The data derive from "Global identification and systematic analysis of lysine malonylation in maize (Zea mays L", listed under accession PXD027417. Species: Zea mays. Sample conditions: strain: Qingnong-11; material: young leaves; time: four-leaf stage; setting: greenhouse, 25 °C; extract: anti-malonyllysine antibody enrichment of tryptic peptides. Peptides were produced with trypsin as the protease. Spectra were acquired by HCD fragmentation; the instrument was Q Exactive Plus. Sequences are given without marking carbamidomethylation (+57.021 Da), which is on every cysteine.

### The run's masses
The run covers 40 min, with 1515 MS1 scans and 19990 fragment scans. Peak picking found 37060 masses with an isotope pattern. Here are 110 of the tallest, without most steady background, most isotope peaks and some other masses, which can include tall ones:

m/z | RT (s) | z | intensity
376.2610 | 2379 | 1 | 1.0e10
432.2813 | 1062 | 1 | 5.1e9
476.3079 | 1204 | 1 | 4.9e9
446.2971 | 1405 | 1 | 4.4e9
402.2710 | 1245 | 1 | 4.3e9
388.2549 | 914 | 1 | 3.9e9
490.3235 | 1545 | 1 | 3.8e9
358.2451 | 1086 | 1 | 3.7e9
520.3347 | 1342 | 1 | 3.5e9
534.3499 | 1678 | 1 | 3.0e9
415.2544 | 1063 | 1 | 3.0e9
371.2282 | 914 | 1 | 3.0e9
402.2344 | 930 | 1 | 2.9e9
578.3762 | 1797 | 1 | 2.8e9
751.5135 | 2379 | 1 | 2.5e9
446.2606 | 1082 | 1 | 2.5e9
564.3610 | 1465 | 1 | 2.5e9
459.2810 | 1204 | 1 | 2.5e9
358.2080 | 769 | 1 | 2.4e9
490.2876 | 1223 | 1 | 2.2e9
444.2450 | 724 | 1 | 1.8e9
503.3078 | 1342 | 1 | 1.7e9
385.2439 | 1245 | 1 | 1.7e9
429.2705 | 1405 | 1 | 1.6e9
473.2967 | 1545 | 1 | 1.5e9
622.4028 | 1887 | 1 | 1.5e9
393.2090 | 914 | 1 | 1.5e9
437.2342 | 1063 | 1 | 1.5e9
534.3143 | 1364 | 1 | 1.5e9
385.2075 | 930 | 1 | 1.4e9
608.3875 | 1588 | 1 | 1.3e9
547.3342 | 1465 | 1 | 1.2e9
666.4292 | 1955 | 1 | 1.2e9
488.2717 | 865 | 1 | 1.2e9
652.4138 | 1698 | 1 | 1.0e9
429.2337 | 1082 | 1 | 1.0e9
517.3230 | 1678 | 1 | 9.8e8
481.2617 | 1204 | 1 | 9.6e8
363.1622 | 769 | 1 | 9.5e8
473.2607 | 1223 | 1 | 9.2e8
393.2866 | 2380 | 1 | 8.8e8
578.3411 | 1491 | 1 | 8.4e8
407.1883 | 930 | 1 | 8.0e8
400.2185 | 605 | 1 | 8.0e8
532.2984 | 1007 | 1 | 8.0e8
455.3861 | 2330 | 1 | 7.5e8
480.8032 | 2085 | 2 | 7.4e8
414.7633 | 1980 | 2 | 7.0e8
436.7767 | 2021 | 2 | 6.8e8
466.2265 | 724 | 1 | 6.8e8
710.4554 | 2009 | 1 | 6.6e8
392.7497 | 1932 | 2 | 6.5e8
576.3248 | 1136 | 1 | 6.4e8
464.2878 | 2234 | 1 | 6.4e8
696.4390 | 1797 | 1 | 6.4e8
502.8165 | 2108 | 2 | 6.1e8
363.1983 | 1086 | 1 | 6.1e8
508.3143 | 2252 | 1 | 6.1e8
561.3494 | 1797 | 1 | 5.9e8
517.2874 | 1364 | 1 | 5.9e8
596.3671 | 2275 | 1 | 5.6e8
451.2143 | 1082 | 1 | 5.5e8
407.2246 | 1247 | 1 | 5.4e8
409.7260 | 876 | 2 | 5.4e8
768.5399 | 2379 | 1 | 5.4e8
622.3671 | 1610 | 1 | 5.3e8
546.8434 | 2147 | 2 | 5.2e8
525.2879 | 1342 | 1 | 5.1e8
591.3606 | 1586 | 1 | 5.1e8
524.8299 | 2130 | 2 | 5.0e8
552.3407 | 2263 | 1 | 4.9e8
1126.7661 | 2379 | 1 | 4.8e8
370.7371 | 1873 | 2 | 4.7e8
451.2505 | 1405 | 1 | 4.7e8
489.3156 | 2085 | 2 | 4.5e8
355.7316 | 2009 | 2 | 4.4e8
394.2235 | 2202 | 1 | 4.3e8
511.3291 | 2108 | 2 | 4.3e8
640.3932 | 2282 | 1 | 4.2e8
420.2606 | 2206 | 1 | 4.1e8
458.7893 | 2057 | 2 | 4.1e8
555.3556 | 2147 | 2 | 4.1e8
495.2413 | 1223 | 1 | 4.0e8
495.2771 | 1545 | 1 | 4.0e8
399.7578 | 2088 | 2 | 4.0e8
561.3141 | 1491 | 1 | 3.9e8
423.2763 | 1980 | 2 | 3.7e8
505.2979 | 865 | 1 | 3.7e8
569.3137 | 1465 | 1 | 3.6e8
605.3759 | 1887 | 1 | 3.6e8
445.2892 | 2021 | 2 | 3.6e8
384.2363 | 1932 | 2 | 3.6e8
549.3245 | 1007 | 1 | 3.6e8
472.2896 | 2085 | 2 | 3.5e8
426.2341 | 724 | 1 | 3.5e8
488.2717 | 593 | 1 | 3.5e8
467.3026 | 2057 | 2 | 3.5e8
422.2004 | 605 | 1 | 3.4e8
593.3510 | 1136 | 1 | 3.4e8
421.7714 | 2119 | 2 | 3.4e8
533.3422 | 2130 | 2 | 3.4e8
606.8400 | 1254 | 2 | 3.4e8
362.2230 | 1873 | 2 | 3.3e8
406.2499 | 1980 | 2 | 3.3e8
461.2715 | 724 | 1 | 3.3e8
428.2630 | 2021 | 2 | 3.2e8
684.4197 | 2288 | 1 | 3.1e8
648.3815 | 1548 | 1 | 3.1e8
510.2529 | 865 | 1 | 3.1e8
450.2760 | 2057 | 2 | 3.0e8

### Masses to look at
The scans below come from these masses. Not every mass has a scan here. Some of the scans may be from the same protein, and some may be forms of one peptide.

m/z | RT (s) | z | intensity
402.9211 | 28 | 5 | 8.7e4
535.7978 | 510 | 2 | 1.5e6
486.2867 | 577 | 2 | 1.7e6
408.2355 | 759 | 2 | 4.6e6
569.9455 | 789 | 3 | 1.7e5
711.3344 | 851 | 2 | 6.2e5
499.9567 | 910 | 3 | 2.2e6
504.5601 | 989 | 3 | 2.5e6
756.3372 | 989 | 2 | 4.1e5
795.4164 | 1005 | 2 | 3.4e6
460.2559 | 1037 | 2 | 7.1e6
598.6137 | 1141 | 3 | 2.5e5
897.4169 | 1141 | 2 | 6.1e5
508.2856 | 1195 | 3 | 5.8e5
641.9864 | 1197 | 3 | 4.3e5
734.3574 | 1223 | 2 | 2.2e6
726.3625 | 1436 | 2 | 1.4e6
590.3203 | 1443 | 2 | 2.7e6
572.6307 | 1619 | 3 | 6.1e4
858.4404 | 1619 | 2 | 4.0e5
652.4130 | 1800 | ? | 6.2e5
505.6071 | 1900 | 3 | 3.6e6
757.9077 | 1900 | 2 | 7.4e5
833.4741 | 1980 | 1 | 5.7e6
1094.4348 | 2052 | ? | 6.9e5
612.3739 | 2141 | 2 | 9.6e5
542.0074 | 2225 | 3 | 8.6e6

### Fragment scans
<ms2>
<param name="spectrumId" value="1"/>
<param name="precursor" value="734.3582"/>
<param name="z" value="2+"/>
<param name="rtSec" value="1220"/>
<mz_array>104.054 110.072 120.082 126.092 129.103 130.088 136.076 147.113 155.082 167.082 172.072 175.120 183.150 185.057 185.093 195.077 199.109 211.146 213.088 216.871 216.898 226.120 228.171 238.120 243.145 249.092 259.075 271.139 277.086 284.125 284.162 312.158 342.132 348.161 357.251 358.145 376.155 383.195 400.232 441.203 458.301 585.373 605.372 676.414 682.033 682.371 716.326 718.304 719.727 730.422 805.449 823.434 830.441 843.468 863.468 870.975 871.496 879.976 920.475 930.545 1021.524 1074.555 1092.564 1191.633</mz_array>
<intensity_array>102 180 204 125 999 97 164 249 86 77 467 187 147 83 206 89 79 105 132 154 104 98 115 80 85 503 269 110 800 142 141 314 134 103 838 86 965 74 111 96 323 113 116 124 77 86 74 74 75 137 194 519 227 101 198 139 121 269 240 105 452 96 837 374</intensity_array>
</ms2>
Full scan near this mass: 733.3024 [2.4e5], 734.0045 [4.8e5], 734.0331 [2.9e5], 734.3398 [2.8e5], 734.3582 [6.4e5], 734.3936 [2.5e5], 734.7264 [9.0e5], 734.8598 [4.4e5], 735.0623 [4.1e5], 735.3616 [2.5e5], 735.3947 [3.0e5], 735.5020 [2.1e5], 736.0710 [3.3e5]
ID: M[Oxidation]EVATDEAFTPIK [near certain]
Fragment ions: 104.054 is immonium M, 120.082 is immonium F, 129.103 is y_1-H2O, 130.088 is y_1-NH3, 147.113 is y_1, 183.150 is internal-PI-CO, 199.109 is internal-TP, 211.146 is internal-PI, 213.088 is b_2-CH4SO, 249.092 is a_2, 259.075 is b_2-H2O, 277.086 is b_2, 312.158 is b_3-CH4SO, 348.161 is a_3, 357.251 is y_3, 358.145 is b_3-H2O, 376.155 is b_3, 383.195 is b_4-CH4SO, 458.301 is y_4, 605.372 is y_5, 805.449 is y_7, 920.475 is y_8, 1021.524 is y_9, 1074.555 is y_10-H2O, 1092.564 is y_10, 1191.633 is y_11

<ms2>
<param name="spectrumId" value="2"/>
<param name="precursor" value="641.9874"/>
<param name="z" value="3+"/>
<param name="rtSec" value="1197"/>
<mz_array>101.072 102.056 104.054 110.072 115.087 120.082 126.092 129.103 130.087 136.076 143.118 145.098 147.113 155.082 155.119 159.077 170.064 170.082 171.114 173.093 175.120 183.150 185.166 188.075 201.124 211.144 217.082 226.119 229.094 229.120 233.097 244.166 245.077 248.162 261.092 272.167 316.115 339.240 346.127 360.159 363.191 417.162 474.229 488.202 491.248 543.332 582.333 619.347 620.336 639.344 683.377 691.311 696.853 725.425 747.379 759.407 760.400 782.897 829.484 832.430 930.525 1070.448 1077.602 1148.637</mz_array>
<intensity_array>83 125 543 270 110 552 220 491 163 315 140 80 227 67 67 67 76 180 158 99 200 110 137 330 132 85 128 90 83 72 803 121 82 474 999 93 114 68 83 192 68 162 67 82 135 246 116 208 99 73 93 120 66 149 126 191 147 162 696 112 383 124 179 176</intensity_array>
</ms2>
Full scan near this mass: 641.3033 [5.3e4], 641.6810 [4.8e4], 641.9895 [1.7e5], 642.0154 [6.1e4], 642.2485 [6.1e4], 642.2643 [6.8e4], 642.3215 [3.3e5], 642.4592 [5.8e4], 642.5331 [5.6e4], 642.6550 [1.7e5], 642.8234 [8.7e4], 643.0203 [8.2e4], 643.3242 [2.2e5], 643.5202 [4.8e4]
ID: MEVATDEAFTPIKQDTK [near certain]
Fragment ions: 101.072 is immonium Q, 102.056 is immonium E, 104.054 is immonium M, 120.082 is immonium F, 129.103 is y_1-H2O, 130.087 is y_1-NH3, 143.118 is internal-VA-CO, 147.113 is y_1, 171.114 is internal-VA, 173.093 is y_3-H2O^2, 183.150 is internal-PI-CO, 201.124 is internal-EV-CO, 211.144 is internal-PI, 217.082 is internal-TD, 229.120 is internal-EV, 233.097 is a_2, 245.077 is internal-DE, 248.162 is y_2, 261.092 is b_2, 272.167 is internal-VAT, 316.115 is internal-DEA, 339.240 is internal-PIK, 346.127 is internal-TDE, 360.159 is b_3, 363.191 is y_3, 417.162 is internal-ATDE, 474.229 is y_4-NH3, 491.248 is y_4, 582.333 is internal-PIKQD, 619.347 is y_5, 639.344 is y_11^2, 683.377 is internal-PIKQDT, 696.853 is y_12^2, 747.379 is y_13^2, 782.897 is y_14^2, 829.484 is y_7, 832.430 is y_15^2, 930.525 is y_8, 1077.602 is y_9, 1148.637 is y_10

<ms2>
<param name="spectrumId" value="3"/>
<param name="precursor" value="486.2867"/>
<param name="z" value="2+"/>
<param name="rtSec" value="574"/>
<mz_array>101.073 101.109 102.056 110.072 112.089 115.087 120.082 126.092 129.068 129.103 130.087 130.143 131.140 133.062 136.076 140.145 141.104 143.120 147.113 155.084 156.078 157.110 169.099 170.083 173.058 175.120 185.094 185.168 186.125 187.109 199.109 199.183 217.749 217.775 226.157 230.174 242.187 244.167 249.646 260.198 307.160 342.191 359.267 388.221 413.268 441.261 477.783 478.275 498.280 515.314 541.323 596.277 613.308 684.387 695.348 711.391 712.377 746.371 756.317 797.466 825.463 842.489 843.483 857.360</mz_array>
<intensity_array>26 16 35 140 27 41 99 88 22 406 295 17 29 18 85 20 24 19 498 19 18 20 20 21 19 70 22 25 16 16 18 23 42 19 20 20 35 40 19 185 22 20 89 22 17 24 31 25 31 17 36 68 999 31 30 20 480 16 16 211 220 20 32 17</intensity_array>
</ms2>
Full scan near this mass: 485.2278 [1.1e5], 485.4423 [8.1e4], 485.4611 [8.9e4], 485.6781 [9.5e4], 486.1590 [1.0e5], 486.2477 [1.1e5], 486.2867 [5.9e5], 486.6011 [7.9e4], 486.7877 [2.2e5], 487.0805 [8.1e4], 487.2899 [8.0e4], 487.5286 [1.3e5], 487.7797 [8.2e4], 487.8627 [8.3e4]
ID: RANVGDVLK [near certain]
Fragment ions: 101.109 is immonium K, 112.089 is immonium R-NH3, 129.103 is y_1-H2O, 130.087 is y_1-NH3, 147.113 is y_1, 173.058 is internal-GD, 242.187 is y_2-H2O, 249.646 is b_5^2, 260.198 is y_2, 307.160 is b_6^2, 342.191 is b_3, 359.267 is y_3, 413.268 is a_4, 441.261 is b_4, 498.280 is b_5, 596.277 is b_6-NH3, 613.308 is b_6, 684.387 is a_7, 695.348 is b_7-NH3, 712.377 is b_7, 797.466 is a_8, 825.463 is b_8

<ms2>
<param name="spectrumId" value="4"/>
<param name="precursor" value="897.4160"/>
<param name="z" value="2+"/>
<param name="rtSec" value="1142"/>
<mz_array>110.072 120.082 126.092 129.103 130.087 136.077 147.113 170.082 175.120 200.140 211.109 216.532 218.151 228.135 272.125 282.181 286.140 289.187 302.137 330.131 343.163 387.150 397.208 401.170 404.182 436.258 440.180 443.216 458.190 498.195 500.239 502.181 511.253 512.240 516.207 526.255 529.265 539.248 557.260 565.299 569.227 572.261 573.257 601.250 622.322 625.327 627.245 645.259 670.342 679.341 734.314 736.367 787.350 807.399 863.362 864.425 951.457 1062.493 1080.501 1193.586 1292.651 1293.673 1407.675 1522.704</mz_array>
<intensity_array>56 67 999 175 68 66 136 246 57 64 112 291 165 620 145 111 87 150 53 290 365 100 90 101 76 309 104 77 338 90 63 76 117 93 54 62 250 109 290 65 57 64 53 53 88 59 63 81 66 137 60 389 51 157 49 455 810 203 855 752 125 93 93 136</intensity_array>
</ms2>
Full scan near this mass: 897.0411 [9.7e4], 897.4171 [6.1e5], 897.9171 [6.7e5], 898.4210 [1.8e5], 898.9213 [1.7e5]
ID: GK[Malonyl]DDVIESGAGGGEFAAK [near certain]
Fragment ions: 120.082 is immonium F, 129.103 is y_1-H2O, 130.087 is y_1-NH3, 147.113 is y_1, 200.140 is y_2-H2O, 218.151 is y_2, 272.125 is b_2, 289.187 is y_3, 302.137 is internal-K[Malonyl]D-CO, 330.131 is internal-K[Malonyl]D, 387.150 is b_3, 436.258 is y_4, 443.216 is internal-DDVI, 502.181 is b_4, 565.299 is y_5, 573.257 is a_5, 601.250 is b_5, 622.322 is y_6, 679.341 is y_7, 736.367 is y_8, 807.399 is y_9, 864.425 is y_10, 951.457 is y_11, 1062.493 is y_12-H2O, 1080.501 is y_12, 1193.586 is y_13, 1292.651 is y_14, 1293.673 is y_14 isotope, 1407.675 is y_15, 1522.704 is y_16

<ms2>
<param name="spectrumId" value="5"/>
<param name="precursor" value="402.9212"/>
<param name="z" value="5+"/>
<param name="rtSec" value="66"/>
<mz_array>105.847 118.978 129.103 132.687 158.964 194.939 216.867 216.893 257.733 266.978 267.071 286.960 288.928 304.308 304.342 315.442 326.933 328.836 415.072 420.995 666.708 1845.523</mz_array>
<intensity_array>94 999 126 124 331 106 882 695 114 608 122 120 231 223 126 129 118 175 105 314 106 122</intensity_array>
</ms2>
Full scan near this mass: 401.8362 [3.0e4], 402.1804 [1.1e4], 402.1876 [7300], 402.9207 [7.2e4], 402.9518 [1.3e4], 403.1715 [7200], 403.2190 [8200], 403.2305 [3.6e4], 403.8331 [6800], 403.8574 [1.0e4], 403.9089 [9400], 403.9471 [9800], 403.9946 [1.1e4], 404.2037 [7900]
ID: not identified

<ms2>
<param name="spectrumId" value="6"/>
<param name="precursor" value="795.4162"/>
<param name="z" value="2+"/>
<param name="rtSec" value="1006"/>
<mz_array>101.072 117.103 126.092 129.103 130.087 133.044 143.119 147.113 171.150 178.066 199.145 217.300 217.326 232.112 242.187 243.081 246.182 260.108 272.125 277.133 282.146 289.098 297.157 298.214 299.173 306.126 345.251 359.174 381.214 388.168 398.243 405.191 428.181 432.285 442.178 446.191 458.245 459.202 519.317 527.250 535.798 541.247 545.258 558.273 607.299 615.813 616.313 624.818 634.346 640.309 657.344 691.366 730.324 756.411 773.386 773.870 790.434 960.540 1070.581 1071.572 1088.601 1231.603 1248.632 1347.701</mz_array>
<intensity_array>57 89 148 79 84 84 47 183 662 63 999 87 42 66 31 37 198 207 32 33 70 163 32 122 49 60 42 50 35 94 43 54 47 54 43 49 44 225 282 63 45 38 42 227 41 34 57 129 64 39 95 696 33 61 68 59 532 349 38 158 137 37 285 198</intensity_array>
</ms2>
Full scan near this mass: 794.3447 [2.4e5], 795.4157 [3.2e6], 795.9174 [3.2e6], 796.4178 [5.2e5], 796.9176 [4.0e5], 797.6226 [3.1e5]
ID: VVVCQK[Malonyl]VGDSSVVK [near certain]
Fragment ions: 101.072 is immonium Q, 129.103 is y_1-H2O, 130.087 is y_1-NH3, 133.044 is immonium C(cam), 147.113 is y_1, 171.150 is a_2, 199.145 is b_2, 232.112 is internal-VC-CO, 246.182 is y_2, 260.108 is internal-VC, 272.125 is internal-VGD, 289.098 is internal-CQ, 298.214 is b_3, 345.251 is y_3, 359.174 is internal-VVC, 388.168 is internal-VCQ, 432.285 is y_4, 458.245 is b_4, 519.317 is y_5, 634.346 is y_6, 691.366 is y_7, 790.434 is y_8

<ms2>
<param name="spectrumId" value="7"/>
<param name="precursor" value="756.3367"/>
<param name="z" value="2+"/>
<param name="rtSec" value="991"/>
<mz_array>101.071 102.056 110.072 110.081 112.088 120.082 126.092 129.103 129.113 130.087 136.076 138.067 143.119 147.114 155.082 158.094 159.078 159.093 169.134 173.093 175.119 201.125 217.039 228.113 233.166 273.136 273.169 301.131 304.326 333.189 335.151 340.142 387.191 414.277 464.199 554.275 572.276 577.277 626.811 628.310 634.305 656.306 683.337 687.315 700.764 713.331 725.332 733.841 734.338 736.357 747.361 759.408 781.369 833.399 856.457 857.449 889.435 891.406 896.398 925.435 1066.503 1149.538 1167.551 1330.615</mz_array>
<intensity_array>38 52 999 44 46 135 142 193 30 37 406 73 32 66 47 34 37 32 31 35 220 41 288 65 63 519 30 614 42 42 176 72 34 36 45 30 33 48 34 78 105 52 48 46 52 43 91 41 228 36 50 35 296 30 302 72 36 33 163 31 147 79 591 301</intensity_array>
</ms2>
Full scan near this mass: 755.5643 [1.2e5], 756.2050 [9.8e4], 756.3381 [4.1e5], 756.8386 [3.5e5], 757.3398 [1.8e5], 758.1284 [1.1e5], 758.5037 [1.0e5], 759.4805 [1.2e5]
ID: HYTK[Malonyl]DFGIECR [near certain]
Fragment ions: 102.056 is immonium E, 110.072 is immonium H, 112.088 is immonium R-NH3, 120.082 is immonium F, 129.113 is immonium R, 136.076 is immonium Y, 158.094 is y_1-NH3, 175.119 is y_1, 273.136 is a_2, 301.131 is b_2, 335.151 is y_2, 464.199 is y_3, 577.277 is y_4, 634.305 is y_5, 781.369 is y_6, 896.398 is y_7

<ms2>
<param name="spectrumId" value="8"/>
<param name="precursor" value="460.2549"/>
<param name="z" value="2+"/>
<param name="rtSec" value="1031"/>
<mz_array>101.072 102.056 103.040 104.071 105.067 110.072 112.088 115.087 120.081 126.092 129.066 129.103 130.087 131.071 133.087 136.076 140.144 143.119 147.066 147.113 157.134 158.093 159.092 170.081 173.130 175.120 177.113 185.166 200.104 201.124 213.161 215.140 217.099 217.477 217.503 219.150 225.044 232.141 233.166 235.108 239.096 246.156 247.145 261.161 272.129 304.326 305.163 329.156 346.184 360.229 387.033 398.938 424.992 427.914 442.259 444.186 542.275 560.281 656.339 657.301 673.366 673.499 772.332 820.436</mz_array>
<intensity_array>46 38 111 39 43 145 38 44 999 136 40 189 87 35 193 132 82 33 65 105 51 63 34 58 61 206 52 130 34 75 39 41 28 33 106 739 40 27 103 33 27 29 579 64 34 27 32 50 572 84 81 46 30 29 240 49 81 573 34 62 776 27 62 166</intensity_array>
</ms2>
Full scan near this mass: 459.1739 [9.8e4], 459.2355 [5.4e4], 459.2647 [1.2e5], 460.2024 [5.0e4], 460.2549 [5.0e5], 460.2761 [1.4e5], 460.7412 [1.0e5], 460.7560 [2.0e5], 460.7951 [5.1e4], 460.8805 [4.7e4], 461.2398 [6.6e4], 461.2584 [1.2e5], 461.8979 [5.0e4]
ID: VFLVDGGGR [near certain]
Fragment ions: 112.088 is immonium R-NH3, 120.081 is immonium F, 158.093 is y_1-NH3, 175.120 is y_1, 185.166 is internal-LV-CO, 213.161 is internal-LV, 219.150 is a_2, 232.141 is y_2, 233.166 is internal-FL-CO, 247.145 is b_2, 261.161 is internal-FL, 272.129 is internal-VDG, 329.156 is y_4-NH3, 346.184 is y_4, 360.229 is b_3, 444.186 is y_5-NH3, 542.275 is y_6-H2O, 560.281 is y_6, 656.339 is y_7-NH3, 673.366 is y_7, 820.436 is y_8

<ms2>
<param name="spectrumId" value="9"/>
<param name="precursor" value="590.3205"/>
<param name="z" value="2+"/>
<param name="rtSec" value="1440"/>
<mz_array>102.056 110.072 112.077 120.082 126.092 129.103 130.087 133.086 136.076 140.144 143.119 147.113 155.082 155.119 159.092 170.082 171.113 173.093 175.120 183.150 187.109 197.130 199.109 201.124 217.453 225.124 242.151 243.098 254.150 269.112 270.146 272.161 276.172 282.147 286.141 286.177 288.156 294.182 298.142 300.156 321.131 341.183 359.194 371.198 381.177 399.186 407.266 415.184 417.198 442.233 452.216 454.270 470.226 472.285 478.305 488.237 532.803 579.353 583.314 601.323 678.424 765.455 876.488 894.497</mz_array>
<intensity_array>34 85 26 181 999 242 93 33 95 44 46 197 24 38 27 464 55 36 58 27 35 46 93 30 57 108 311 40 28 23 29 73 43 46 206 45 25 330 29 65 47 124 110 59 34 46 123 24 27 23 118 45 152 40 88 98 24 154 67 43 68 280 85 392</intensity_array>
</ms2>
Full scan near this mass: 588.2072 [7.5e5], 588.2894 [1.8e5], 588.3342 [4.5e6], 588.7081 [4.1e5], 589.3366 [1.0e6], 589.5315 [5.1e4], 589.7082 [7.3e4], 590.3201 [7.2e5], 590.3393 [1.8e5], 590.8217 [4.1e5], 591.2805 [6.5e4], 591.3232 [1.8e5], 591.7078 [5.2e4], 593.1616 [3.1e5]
ID: AK[Malonyl]ESVTAIFK [near certain]
Fragment ions: 102.056 is immonium E, 120.082 is immonium F, 129.103 is y_1-H2O, 130.087 is y_1-NH3, 147.113 is y_1, 254.150 is internal-VTA-H2O, 269.112 is b_2-NH3, 270.146 is internal-SVT-H2O, 272.161 is internal-VTA, 276.172 is y_2-H2O, 286.141 is b_2, 286.177 is internal-TAI, 288.156 is internal-SVT, 294.182 is y_2, 359.194 is internal-SVTA, 407.266 is y_3, 415.184 is b_3, 417.198 is internal-ESVT, 478.305 is y_4, 579.353 is y_5, 678.424 is y_6, 765.455 is y_7, 876.488 is y_8-H2O, 894.497 is y_8

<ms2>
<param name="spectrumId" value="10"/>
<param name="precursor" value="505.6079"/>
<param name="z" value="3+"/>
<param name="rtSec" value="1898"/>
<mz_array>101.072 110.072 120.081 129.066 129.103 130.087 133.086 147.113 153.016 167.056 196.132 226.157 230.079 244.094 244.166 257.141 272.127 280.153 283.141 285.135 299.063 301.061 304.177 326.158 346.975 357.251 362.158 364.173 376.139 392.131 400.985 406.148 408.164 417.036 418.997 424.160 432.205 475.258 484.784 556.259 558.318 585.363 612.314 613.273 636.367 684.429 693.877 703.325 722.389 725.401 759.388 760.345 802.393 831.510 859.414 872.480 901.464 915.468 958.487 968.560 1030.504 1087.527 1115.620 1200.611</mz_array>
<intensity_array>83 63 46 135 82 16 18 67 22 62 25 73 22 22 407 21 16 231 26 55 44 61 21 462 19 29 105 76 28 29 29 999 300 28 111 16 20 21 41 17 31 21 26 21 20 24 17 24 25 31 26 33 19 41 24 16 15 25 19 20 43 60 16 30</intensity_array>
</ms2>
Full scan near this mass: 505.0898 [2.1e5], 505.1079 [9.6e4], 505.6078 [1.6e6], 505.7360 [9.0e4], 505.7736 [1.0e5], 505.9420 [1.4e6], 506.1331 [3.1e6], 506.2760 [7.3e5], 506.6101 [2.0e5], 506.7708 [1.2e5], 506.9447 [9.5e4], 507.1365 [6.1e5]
ID: AGDGVFHFVVEIPK [near certain]
Fragment ions: 101.072 is a_2, 110.072 is immonium H, 120.081 is immonium F, 129.066 is b_2, 129.103 is y_1-H2O, 130.087 is y_1-NH3, 147.113 is y_1, 226.157 is y_2-H2O, 230.079 is internal-GDG, 244.094 is b_3, 244.166 is y_2, 272.127 is internal-DGV, 357.251 is y_3, 432.205 is internal-FHF, 475.258 is internal-FVVE, 484.784 is y_8^2, 558.318 is y_9^2, 585.363 is y_5, 636.367 is y_11^2, 684.429 is y_6, 693.877 is y_12^2, 722.389 is y_13^2, 968.560 is y_8, 1115.620 is y_9

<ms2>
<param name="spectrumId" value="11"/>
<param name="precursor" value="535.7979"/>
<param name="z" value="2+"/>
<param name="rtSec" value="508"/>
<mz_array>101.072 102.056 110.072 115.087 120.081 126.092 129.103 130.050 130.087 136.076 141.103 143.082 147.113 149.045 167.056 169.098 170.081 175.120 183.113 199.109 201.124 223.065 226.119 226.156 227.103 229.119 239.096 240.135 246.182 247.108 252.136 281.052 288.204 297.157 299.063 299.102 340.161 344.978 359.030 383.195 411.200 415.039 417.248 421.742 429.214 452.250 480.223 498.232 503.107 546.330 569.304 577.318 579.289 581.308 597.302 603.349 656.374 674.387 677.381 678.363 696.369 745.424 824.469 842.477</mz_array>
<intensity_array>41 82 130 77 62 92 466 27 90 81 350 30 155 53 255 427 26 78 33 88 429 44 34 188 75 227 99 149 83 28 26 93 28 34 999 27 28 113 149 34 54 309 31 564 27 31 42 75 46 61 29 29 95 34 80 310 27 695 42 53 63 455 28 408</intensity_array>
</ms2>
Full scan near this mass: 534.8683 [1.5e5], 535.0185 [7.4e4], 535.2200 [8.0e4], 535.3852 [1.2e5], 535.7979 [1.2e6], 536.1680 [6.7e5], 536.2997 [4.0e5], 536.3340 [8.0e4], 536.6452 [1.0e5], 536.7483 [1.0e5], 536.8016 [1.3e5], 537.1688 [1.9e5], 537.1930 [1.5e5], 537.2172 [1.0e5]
ID: VEPAAGGGSVVK [near certain]
Fragment ions: 102.056 is immonium E, 129.103 is y_1-H2O, 130.087 is y_1-NH3, 147.113 is y_1, 201.124 is a_2, 229.119 is b_2, 240.135 is internal-PAA, 246.182 is y_2, 297.157 is internal-PAAG, 411.200 is internal-PAAGGG, 421.742 is y_10^2, 546.330 is y_6, 603.349 is y_7, 656.374 is y_8-H2O, 674.387 is y_8, 745.424 is y_9, 824.469 is y_10-H2O, 842.477 is y_10

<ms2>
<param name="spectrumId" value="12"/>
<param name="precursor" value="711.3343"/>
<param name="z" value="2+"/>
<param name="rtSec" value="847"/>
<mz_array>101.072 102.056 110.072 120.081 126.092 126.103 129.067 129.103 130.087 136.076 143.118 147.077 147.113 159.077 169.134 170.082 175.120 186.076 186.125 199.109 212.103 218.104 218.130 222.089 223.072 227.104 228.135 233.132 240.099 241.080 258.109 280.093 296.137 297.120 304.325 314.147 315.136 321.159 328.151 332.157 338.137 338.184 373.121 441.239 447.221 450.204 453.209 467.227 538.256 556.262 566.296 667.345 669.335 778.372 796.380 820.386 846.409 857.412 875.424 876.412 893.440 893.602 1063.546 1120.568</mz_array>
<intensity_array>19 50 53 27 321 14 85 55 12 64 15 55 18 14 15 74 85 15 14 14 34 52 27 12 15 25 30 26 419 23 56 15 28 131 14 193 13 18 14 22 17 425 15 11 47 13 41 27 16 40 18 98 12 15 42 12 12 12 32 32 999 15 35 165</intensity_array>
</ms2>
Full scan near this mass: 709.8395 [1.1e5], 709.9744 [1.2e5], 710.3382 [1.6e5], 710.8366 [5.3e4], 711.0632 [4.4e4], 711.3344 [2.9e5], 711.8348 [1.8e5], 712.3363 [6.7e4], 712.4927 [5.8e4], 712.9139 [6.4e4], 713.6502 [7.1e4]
ID: EQGK[Malonyl]PETLDYR [near certain]
Fragment ions: 101.072 is immonium Q, 102.056 is a_1, 136.076 is immonium Y, 175.120 is y_1, 199.109 is internal-PE-CO, 227.104 is internal-PE, 240.099 is b_2-H2O, 241.080 is b_2-NH3, 258.109 is b_2, 297.120 is b_3-H2O, 321.159 is y_2-NH3, 328.151 is internal-PET, 338.184 is y_2, 441.239 is internal-PETL, 447.221 is y_7^2, 453.209 is y_3, 556.262 is internal-PETLD, 566.296 is y_4, 667.345 is y_5, 778.372 is y_6-H2O, 796.380 is y_6, 875.424 is y_7-H2O, 876.412 is y_7-NH3, 893.440 is y_7

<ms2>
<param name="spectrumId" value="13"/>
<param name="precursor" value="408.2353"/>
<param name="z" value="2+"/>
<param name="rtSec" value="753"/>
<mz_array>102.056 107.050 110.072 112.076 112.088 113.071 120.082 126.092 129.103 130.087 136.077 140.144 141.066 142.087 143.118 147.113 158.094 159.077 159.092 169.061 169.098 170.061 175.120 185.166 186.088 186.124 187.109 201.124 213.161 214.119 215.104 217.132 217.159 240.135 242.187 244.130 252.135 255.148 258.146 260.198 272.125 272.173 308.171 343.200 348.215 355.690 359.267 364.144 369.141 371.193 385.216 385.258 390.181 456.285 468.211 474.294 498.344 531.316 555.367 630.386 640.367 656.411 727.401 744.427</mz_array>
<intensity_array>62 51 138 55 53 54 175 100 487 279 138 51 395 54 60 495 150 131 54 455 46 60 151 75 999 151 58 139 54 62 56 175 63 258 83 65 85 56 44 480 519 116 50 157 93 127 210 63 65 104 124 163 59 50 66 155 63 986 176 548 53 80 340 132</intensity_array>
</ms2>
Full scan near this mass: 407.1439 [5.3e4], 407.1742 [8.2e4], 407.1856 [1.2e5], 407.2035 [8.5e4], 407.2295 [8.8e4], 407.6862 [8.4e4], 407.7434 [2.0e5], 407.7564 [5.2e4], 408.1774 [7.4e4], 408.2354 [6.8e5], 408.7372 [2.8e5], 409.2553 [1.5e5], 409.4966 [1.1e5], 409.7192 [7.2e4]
Compared with scan 3, the neutral mass is about 156.10 Da lighter. Recurring here: scan 3's y_1, y_2 and y_3. Moved by the same mass: scan 3's b_3 to 186.088 (b_2 here).
ID: ANVGDVLK [near certain]
Fragment ions: 129.103 is y_1-H2O, 130.087 is y_1-NH3, 147.113 is y_1, 158.094 is a_2, 169.061 is b_2-NH3, 185.166 is internal-VL-CO, 186.088 is b_2, 186.124 is internal-NV-CO, 187.109 is internal-DV-CO, 213.161 is internal-VL, 214.119 is internal-NV, 215.104 is internal-DV, 242.187 is y_2-H2O, 260.198 is y_2, 272.125 is internal-VGD, 359.267 is y_3, 371.193 is internal-VGDV, 385.216 is internal-GDVL, 456.285 is y_4-H2O, 474.294 is y_4, 531.316 is y_5, 630.386 is y_6, 727.401 is y_7-NH3, 744.427 is y_7

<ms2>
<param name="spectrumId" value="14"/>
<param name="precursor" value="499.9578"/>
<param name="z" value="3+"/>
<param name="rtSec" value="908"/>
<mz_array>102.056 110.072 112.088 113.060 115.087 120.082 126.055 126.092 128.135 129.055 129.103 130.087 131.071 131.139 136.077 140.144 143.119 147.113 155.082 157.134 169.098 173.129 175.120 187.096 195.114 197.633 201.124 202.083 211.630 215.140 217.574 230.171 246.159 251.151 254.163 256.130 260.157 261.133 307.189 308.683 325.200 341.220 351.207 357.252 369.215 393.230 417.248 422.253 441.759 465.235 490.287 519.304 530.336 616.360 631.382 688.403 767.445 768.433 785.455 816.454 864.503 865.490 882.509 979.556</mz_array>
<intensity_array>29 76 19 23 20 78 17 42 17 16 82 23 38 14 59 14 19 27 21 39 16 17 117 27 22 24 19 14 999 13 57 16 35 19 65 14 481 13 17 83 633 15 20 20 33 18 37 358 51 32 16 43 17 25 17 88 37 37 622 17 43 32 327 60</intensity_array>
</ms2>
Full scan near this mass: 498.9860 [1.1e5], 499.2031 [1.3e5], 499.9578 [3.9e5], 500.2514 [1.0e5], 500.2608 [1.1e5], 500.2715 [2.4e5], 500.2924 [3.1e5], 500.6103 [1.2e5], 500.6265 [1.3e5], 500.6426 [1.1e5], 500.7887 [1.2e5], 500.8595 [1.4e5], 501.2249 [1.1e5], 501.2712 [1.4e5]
ID: RPAPPPPPGTIIER [near certain]
Fragment ions: 102.056 is immonium E, 112.088 is immonium R-NH3, 155.082 is internal-PG, 169.098 is internal-PA, 175.120 is y_1, 195.114 is internal-PP, 211.630 is b_4^2, 215.140 is internal-TI, 251.151 is b_5-H2O^2, 254.163 is b_2, 256.130 is internal-PGT, 260.157 is b_5^2, 307.189 is b_3-H2O, 308.683 is b_6^2, 325.200 is b_3, 369.215 is internal-PGTI, 393.230 is y_7^2, 417.248 is y_3, 422.253 is b_4, 441.759 is y_8^2, 490.287 is y_9^2, 519.304 is b_5, 530.336 is y_4, 616.360 is b_6, 631.382 is y_5, 688.403 is y_6, 767.445 is y_7-H2O, 768.433 is y_7-NH3, 785.455 is y_7, 864.503 is y_8-H2O, 865.490 is y_8-NH3, 882.509 is y_8, 979.556 is y_9

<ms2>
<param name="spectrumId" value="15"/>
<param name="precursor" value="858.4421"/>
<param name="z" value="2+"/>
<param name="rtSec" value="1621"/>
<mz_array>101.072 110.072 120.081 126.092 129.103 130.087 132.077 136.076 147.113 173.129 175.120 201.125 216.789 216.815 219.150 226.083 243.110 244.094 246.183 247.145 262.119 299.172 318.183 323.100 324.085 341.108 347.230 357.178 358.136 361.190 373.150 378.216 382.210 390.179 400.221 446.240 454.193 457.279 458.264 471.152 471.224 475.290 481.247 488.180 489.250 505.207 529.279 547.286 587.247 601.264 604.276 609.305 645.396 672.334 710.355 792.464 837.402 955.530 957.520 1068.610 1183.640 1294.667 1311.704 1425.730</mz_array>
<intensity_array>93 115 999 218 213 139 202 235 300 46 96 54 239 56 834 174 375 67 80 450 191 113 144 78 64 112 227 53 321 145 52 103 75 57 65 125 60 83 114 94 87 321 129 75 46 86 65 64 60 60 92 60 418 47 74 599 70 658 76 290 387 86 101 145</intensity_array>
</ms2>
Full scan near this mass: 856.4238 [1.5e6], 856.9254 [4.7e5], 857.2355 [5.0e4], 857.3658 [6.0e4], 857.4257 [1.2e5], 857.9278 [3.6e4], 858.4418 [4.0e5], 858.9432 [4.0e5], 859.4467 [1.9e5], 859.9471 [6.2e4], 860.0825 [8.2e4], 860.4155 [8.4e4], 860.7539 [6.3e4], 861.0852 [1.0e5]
ID: VFNQDLYFK[Malonyl]QTVK [very likely]
Fragment ions: 101.072 is immonium Q, 120.081 is immonium F, 129.103 is y_1-H2O, 130.087 is y_1-NH3, 136.076 is immonium Y, 147.113 is y_1, 219.150 is a_2, 246.183 is y_2, 247.145 is b_2, 347.230 is y_3, 357.178 is internal-QDL, 358.136 is internal-NQD, 361.190 is b_3, 390.179 is internal-FNQ, 457.279 is y_4-H2O, 458.264 is y_4-NH3, 471.224 is internal-NQDL, 475.290 is y_4, 489.250 is b_4, 505.207 is internal-FNQD, 587.247 is b_5-NH3, 604.276 is b_5

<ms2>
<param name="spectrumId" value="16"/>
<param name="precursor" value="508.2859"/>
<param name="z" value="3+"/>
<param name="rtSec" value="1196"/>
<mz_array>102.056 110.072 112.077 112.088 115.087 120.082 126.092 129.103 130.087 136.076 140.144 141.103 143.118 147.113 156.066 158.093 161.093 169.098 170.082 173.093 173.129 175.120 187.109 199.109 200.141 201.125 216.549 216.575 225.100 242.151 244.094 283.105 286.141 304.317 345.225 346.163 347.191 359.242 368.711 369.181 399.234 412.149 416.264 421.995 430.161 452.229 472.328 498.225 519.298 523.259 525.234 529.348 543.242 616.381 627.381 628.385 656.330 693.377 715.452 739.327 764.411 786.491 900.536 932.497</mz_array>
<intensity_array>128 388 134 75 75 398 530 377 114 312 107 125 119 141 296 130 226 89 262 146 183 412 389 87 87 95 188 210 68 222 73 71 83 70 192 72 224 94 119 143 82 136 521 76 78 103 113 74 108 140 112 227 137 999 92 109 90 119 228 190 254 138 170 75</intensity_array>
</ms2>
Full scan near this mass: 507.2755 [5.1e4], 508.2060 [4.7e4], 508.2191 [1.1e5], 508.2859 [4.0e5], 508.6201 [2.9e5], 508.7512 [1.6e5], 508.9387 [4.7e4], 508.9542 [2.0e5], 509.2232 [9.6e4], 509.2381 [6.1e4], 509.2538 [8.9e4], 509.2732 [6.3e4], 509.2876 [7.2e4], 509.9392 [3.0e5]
ID: AK[Malonyl]LSHNAVSIAGLR [near certain]
Fragment ions: 110.072 is immonium H, 112.088 is immonium R-NH3, 158.093 is y_1-NH3, 175.120 is y_1, 242.151 is internal-IAG, 286.141 is b_2, 345.225 is y_3, 369.181 is b_6^2, 416.264 is y_4, 452.229 is internal-LSHN, 519.298 is y_10^2, 529.348 is y_5, 616.381 is y_6, 715.452 is y_7, 786.491 is y_8, 900.536 is y_9

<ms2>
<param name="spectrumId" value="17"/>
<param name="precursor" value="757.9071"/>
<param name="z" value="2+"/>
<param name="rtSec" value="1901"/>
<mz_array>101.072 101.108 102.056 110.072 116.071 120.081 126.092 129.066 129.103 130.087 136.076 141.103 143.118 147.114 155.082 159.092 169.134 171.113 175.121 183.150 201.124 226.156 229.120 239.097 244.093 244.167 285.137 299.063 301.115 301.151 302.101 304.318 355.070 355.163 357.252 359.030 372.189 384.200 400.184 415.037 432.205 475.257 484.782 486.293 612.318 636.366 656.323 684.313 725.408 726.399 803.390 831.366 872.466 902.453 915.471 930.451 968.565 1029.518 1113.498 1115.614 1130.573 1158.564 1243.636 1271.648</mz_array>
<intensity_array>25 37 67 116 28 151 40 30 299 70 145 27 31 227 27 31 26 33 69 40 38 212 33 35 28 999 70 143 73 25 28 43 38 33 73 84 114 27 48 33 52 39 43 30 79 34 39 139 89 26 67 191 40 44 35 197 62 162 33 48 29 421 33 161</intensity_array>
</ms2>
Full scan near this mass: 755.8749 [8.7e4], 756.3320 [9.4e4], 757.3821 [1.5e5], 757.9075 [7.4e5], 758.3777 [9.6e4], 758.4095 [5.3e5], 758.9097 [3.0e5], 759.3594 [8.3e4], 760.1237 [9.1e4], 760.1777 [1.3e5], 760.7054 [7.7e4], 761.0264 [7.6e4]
Same neutral mass as scan 10, in a different charge state and at about the same time. Recurring here: scan 10's b_2, b_3, y_1, y_2, y_3, y_8, y_8^2 and y_11^2.
ID: AGDGVFHFVVEIPK [near certain]
Fragment ions: 101.072 is a_2, 101.108 is immonium K, 102.056 is immonium E, 110.072 is immonium H, 120.081 is immonium F, 129.066 is b_2, 129.103 is y_1-H2O, 130.087 is y_1-NH3, 147.114 is y_1, 201.124 is internal-VE-CO, 226.156 is y_2-H2O, 229.120 is internal-VE, 244.093 is b_3, 244.167 is y_2, 285.137 is internal-FH, 301.115 is b_4, 357.252 is y_3, 372.189 is a_5, 384.200 is internal-VFH, 400.184 is b_5, 432.205 is internal-FHF, 475.257 is internal-FVVE, 484.782 is y_8^2, 486.293 is y_4, 636.366 is y_11^2, 656.323 is a_7, 684.313 is b_7, 902.453 is a_9, 930.451 is b_9, 968.565 is y_8, 1029.518 is b_10, 1130.573 is a_11, 1158.564 is b_11, 1243.636 is a_12, 1271.648 is b_12

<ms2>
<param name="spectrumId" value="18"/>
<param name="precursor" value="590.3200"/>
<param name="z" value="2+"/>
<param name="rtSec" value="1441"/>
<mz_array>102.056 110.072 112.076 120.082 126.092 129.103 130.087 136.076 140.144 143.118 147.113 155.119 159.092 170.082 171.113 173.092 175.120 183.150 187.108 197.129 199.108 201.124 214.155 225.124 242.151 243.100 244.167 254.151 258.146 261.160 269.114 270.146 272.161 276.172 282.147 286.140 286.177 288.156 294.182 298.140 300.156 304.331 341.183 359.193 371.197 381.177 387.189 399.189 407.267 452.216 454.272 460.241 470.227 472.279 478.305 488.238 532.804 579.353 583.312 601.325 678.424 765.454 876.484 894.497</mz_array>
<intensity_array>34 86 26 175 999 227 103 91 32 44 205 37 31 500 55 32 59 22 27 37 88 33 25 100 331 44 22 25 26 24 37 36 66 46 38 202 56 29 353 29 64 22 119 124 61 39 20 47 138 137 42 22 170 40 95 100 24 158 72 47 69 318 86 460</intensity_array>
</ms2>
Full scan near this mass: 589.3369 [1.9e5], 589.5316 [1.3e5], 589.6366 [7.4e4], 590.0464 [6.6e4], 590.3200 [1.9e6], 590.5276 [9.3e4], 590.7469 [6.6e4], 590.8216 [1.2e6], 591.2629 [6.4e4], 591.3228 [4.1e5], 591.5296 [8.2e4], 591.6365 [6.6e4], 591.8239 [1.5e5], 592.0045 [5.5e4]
Same precursor as scan 9 and at about the same time. Shared peaks include scan 9's y_1, y_2, y_3, y_4, y_5, y_6, y_7 and y_8.
ID: AK[Malonyl]ESVTAIFK [near certain]
Fragment ions: 102.056 is immonium E, 120.082 is immonium F, 129.103 is y_1-H2O, 130.087 is y_1-NH3, 147.113 is y_1, 254.151 is internal-VTA-H2O, 258.146 is a_2, 269.114 is b_2-NH3, 270.146 is internal-SVT-H2O, 272.161 is internal-VTA, 276.172 is y_2-H2O, 286.140 is b_2, 286.177 is internal-TAI, 288.156 is internal-SVT, 294.182 is y_2, 359.193 is internal-SVTA, 387.189 is b_7^2, 407.267 is y_3, 478.305 is y_4, 579.353 is y_5, 678.424 is y_6, 765.454 is y_7, 876.484 is y_8-H2O, 894.497 is y_8

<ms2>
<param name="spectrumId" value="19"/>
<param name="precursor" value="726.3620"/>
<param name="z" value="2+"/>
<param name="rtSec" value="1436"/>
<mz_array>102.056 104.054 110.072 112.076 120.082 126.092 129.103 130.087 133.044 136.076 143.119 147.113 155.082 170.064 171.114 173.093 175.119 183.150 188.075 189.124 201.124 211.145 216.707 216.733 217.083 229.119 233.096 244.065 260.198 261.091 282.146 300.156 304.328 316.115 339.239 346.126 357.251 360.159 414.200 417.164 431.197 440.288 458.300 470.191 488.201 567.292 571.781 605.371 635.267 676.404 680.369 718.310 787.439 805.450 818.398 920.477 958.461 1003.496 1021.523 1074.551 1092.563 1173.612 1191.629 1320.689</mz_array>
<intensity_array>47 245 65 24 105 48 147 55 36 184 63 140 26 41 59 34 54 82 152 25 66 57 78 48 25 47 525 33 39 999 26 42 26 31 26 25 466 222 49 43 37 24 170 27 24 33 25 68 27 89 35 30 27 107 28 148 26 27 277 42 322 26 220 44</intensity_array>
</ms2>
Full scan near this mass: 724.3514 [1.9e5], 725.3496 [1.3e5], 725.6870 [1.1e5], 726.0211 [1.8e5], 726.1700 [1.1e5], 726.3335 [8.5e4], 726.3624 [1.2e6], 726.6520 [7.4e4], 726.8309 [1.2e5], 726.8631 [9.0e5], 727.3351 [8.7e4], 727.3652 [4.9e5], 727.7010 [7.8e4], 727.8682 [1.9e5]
Against scan 1, the neutral mass is about 15.99 Da lighter. The peaks in common include scan 1's y_3, y_4, y_5, y_7, y_8, y_9, y_10 and y_11. Moved by the same mass: that scan's b_2 to 261.091, b_3 to 360.159.
ID: MEVATDEAFTPIK [near certain]
Fragment ions: 102.056 is immonium E, 104.054 is immonium M, 120.082 is immonium F, 129.103 is y_1-H2O, 130.087 is y_1-NH3, 143.119 is internal-VA-CO, 147.113 is y_1, 155.082 is internal-AT-H2O, 171.114 is internal-VA, 173.093 is internal-AT, 183.150 is internal-PI-CO, 201.124 is internal-EV-CO, 211.145 is internal-PI, 217.083 is internal-TD, 229.119 is internal-EV, 233.096 is a_2, 260.198 is y_2, 261.091 is b_2, 282.146 is internal-EVA-H2O, 300.156 is internal-EVA, 316.115 is internal-DEA, 339.239 is y_3-H2O, 346.126 is internal-TDE, 357.251 is y_3, 360.159 is b_3, 417.164 is internal-ATDE, 431.197 is b_4, 440.288 is y_4-H2O, 458.300 is y_4, 605.371 is y_5, 676.404 is y_6, 787.439 is y_7-H2O, 805.450 is y_7, 920.477 is y_8, 1021.523 is y_9, 1074.551 is y_10-H2O, 1092.563 is y_10, 1173.612 is y_11-H2O, 1191.629 is y_11

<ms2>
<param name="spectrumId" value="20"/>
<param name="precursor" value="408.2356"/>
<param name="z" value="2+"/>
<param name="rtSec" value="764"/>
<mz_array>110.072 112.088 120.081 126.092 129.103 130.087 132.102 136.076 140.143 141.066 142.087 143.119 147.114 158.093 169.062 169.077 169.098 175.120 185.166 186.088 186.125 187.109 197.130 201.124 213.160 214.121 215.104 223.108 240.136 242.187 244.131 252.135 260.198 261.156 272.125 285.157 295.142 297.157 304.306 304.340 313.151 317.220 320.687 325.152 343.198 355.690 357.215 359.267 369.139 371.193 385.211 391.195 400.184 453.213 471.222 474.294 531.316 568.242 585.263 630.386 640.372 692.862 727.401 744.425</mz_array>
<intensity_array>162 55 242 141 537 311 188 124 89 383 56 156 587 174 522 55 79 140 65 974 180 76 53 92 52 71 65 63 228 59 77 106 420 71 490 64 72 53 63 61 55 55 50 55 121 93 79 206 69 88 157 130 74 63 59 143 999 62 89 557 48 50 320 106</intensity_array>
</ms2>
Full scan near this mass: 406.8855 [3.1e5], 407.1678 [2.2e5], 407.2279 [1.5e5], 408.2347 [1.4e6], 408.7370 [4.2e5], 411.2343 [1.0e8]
The same precursor as scan 13 and at about the same time. Recurring here: that scan's b_2, y_1, y_2, y_3, y_4, y_5, y_6 and y_7.
ID: ANVGDVLK [near certain]
Fragment ions: 129.103 is y_1-H2O, 130.087 is y_1-NH3, 147.114 is y_1, 158.093 is a_2, 169.062 is b_2-NH3, 185.166 is internal-VL-CO, 186.088 is b_2, 186.125 is internal-NV-CO, 187.109 is internal-DV-CO, 213.160 is internal-VL, 214.121 is internal-NV, 215.104 is internal-DV, 242.187 is y_2-H2O, 260.198 is y_2, 272.125 is internal-VGD, 285.157 is b_3, 325.152 is b_4-NH3, 359.267 is y_3, 371.193 is internal-VGDV, 385.211 is internal-GDVL, 474.294 is y_4, 531.316 is y_5, 630.386 is y_6, 727.401 is y_7-NH3, 744.425 is y_7

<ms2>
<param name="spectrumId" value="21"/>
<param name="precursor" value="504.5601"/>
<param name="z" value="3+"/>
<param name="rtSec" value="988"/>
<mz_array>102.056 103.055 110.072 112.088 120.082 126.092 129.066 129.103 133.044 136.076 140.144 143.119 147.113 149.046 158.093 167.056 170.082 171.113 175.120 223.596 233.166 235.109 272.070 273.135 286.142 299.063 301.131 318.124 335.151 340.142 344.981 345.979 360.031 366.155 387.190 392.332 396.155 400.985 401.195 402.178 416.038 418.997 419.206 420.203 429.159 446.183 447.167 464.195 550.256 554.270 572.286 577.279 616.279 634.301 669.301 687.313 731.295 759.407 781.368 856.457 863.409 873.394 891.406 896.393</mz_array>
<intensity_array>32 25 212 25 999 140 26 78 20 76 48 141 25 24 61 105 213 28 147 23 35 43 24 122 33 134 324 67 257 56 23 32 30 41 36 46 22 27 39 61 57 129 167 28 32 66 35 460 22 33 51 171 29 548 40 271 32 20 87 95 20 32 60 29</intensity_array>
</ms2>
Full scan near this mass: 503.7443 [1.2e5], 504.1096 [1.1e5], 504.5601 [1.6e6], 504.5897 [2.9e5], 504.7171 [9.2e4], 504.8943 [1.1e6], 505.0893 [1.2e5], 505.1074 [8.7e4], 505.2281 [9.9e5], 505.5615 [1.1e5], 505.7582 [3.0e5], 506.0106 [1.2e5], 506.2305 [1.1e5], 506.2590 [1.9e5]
Same neutral mass as scan 7, in a different charge state and at about the same time. Recurring here: scan 7's b_2, y_1, y_2, y_3, y_4, y_5, y_6 and y_7.
ID: HYTK[Malonyl]DFGIECR [near certain]
Fragment ions: 102.056 is immonium E, 110.072 is immonium H, 112.088 is immonium R-NH3, 120.082 is immonium F, 133.044 is immonium C(cam), 136.076 is immonium Y, 143.119 is internal-GI-CO, 158.093 is y_1-NH3, 171.113 is internal-GI, 175.120 is y_1, 223.596 is y_3-H2O^2, 273.135 is a_2, 301.131 is b_2, 318.124 is y_2-NH3, 335.151 is y_2, 366.155 is b_5^2, 402.178 is b_3, 446.183 is y_3-H2O, 447.167 is y_3-NH3, 464.195 is y_3, 577.279 is y_4, 616.279 is b_4, 634.301 is y_5, 781.368 is y_6, 896.393 is y_7

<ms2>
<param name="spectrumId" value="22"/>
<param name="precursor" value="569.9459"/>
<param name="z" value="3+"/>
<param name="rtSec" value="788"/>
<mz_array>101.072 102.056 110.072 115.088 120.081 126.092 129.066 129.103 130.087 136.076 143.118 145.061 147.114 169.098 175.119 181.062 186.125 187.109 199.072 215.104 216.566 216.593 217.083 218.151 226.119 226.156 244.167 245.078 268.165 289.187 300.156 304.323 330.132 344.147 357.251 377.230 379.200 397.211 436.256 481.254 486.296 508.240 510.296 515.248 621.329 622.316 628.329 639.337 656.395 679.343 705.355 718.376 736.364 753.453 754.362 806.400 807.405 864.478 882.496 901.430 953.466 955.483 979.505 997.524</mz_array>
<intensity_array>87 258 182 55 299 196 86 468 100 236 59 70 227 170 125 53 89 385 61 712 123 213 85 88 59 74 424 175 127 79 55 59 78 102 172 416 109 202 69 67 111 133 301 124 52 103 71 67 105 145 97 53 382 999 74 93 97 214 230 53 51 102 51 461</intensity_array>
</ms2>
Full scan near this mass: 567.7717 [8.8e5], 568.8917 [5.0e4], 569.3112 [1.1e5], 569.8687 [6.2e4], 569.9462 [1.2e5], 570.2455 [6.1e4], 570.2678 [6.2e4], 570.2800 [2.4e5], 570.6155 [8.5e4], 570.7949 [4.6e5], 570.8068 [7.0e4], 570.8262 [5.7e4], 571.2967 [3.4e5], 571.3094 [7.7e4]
Relative to scan 4, this peptide measures about 86.00 Da lighter. Recurring here: scan 4's y_1, y_2, y_3, y_4, y_6, y_7, y_8 and y_9. Shifted by that mass: scan 4's b_2 to 186.125, b_5 to 515.248.
ID: GKDDVIESGAGGGEFAAK [near certain]
Fragment ions: 102.056 is immonium E, 120.081 is immonium F, 129.103 is y_1-H2O, 130.087 is y_1-NH3, 147.114 is y_1, 169.098 is b_2-NH3, 186.125 is b_2, 218.151 is y_2, 289.187 is y_3, 330.132 is internal-DDV, 379.200 is b_7^2, 436.256 is y_4, 508.240 is y_16^3, 515.248 is b_5, 622.316 is y_6, 628.329 is b_6, 679.343 is y_7, 736.364 is y_8, 807.405 is y_9, 901.430 is b_9

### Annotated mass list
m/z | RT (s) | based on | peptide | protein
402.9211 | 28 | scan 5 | unknown | -
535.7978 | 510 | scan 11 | VEPAAGGGSVVK | Pathogenesis-related protein 1 (A0A8J8XAY7)
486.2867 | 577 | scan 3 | RANVGDVLK | inorganic diphosphatase (B6SQQ0)
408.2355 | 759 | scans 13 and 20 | ANVGDVLK | inorganic diphosphatase (B6SQQ0)
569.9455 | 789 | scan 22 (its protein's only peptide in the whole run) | GKDDVIESGAGGGEFAAK | PIP2-1 (rests on one peptide)
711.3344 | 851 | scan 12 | EQGK[Malonyl]PETLDYR | inorganic diphosphatase (B6SQQ0)
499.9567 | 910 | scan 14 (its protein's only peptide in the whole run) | RPAPPPPPGTIIER | Ribonucleoprotein, chloroplastic (A0A8J8XQB6) (rests on one peptide)
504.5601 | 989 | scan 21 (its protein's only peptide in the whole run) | HYTK[Malonyl]DFGIECR | GME-2 (rests on one peptide)
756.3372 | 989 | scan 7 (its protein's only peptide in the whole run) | HYTK[Malonyl]DFGIECR | GME-2 (rests on one peptide)
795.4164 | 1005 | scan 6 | VVVCQK[Malonyl]VGDSSVVK | Pyruvate kinase (B4F9G8)
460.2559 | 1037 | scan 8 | VFLVDGGGR | inorganic diphosphatase (B6SQQ0)
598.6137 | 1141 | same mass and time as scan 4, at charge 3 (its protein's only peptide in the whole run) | GK[Malonyl]DDVIESGAGGGEFAAK | PIP2-1 (rests on one peptide)
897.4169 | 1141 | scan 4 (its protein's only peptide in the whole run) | GK[Malonyl]DDVIESGAGGGEFAAK | PIP2-1 (rests on one peptide)
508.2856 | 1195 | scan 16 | AK[Malonyl]LSHNAVSIAGLR | Peptidase C1A papain C-terminal domain-containing protein (C0PKN9)
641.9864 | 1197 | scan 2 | MEVATDEAFTPIKQDTK | inorganic diphosphatase (B6SQQ0)
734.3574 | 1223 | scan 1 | M[Oxidation]EVATDEAFTPIK | inorganic diphosphatase (B6SQQ0)
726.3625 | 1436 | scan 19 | MEVATDEAFTPIK | inorganic diphosphatase (B6SQQ0)
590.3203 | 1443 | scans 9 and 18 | AK[Malonyl]ESVTAIFK | Pathogenesis-related protein 1 (A0A8J8XAY7)
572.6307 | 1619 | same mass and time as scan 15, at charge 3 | VFNQDLYFK[Malonyl]QTVK | Pyruvate kinase (B4F9G8)
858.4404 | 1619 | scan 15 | VFNQDLYFK[Malonyl]QTVK | Pyruvate kinase (B4F9G8)
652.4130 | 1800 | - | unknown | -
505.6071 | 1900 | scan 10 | AGDGVFHFVVEIPK | inorganic diphosphatase (B6SQQ0)
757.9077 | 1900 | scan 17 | AGDGVFHFVVEIPK | inorganic diphosphatase (B6SQQ0)
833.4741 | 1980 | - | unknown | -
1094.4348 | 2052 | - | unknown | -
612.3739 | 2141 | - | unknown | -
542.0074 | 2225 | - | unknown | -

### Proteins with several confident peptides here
- Scans 1, 2, 3, 8, 10, 12, 13, 17, 19 and 20: 7 peptides of inorganic diphosphatase (B6SQQ0). These scans cover residues 57-76, 88-101, 107-123 and 174-182 of its 288 residues.
- Scans 6 and 15: 2 peptides of Pyruvate kinase (LOC100191614, B4F9G8). These scans cover residues 373-385 and 508-521 of its 527 residues.
- Scans 9, 11 and 18: 2 peptides of Pathogenesis-related protein 1 (PR1_9, A0A8J8XAY7). These scans cover residues 106-117 and 137-146 of its 160 residues.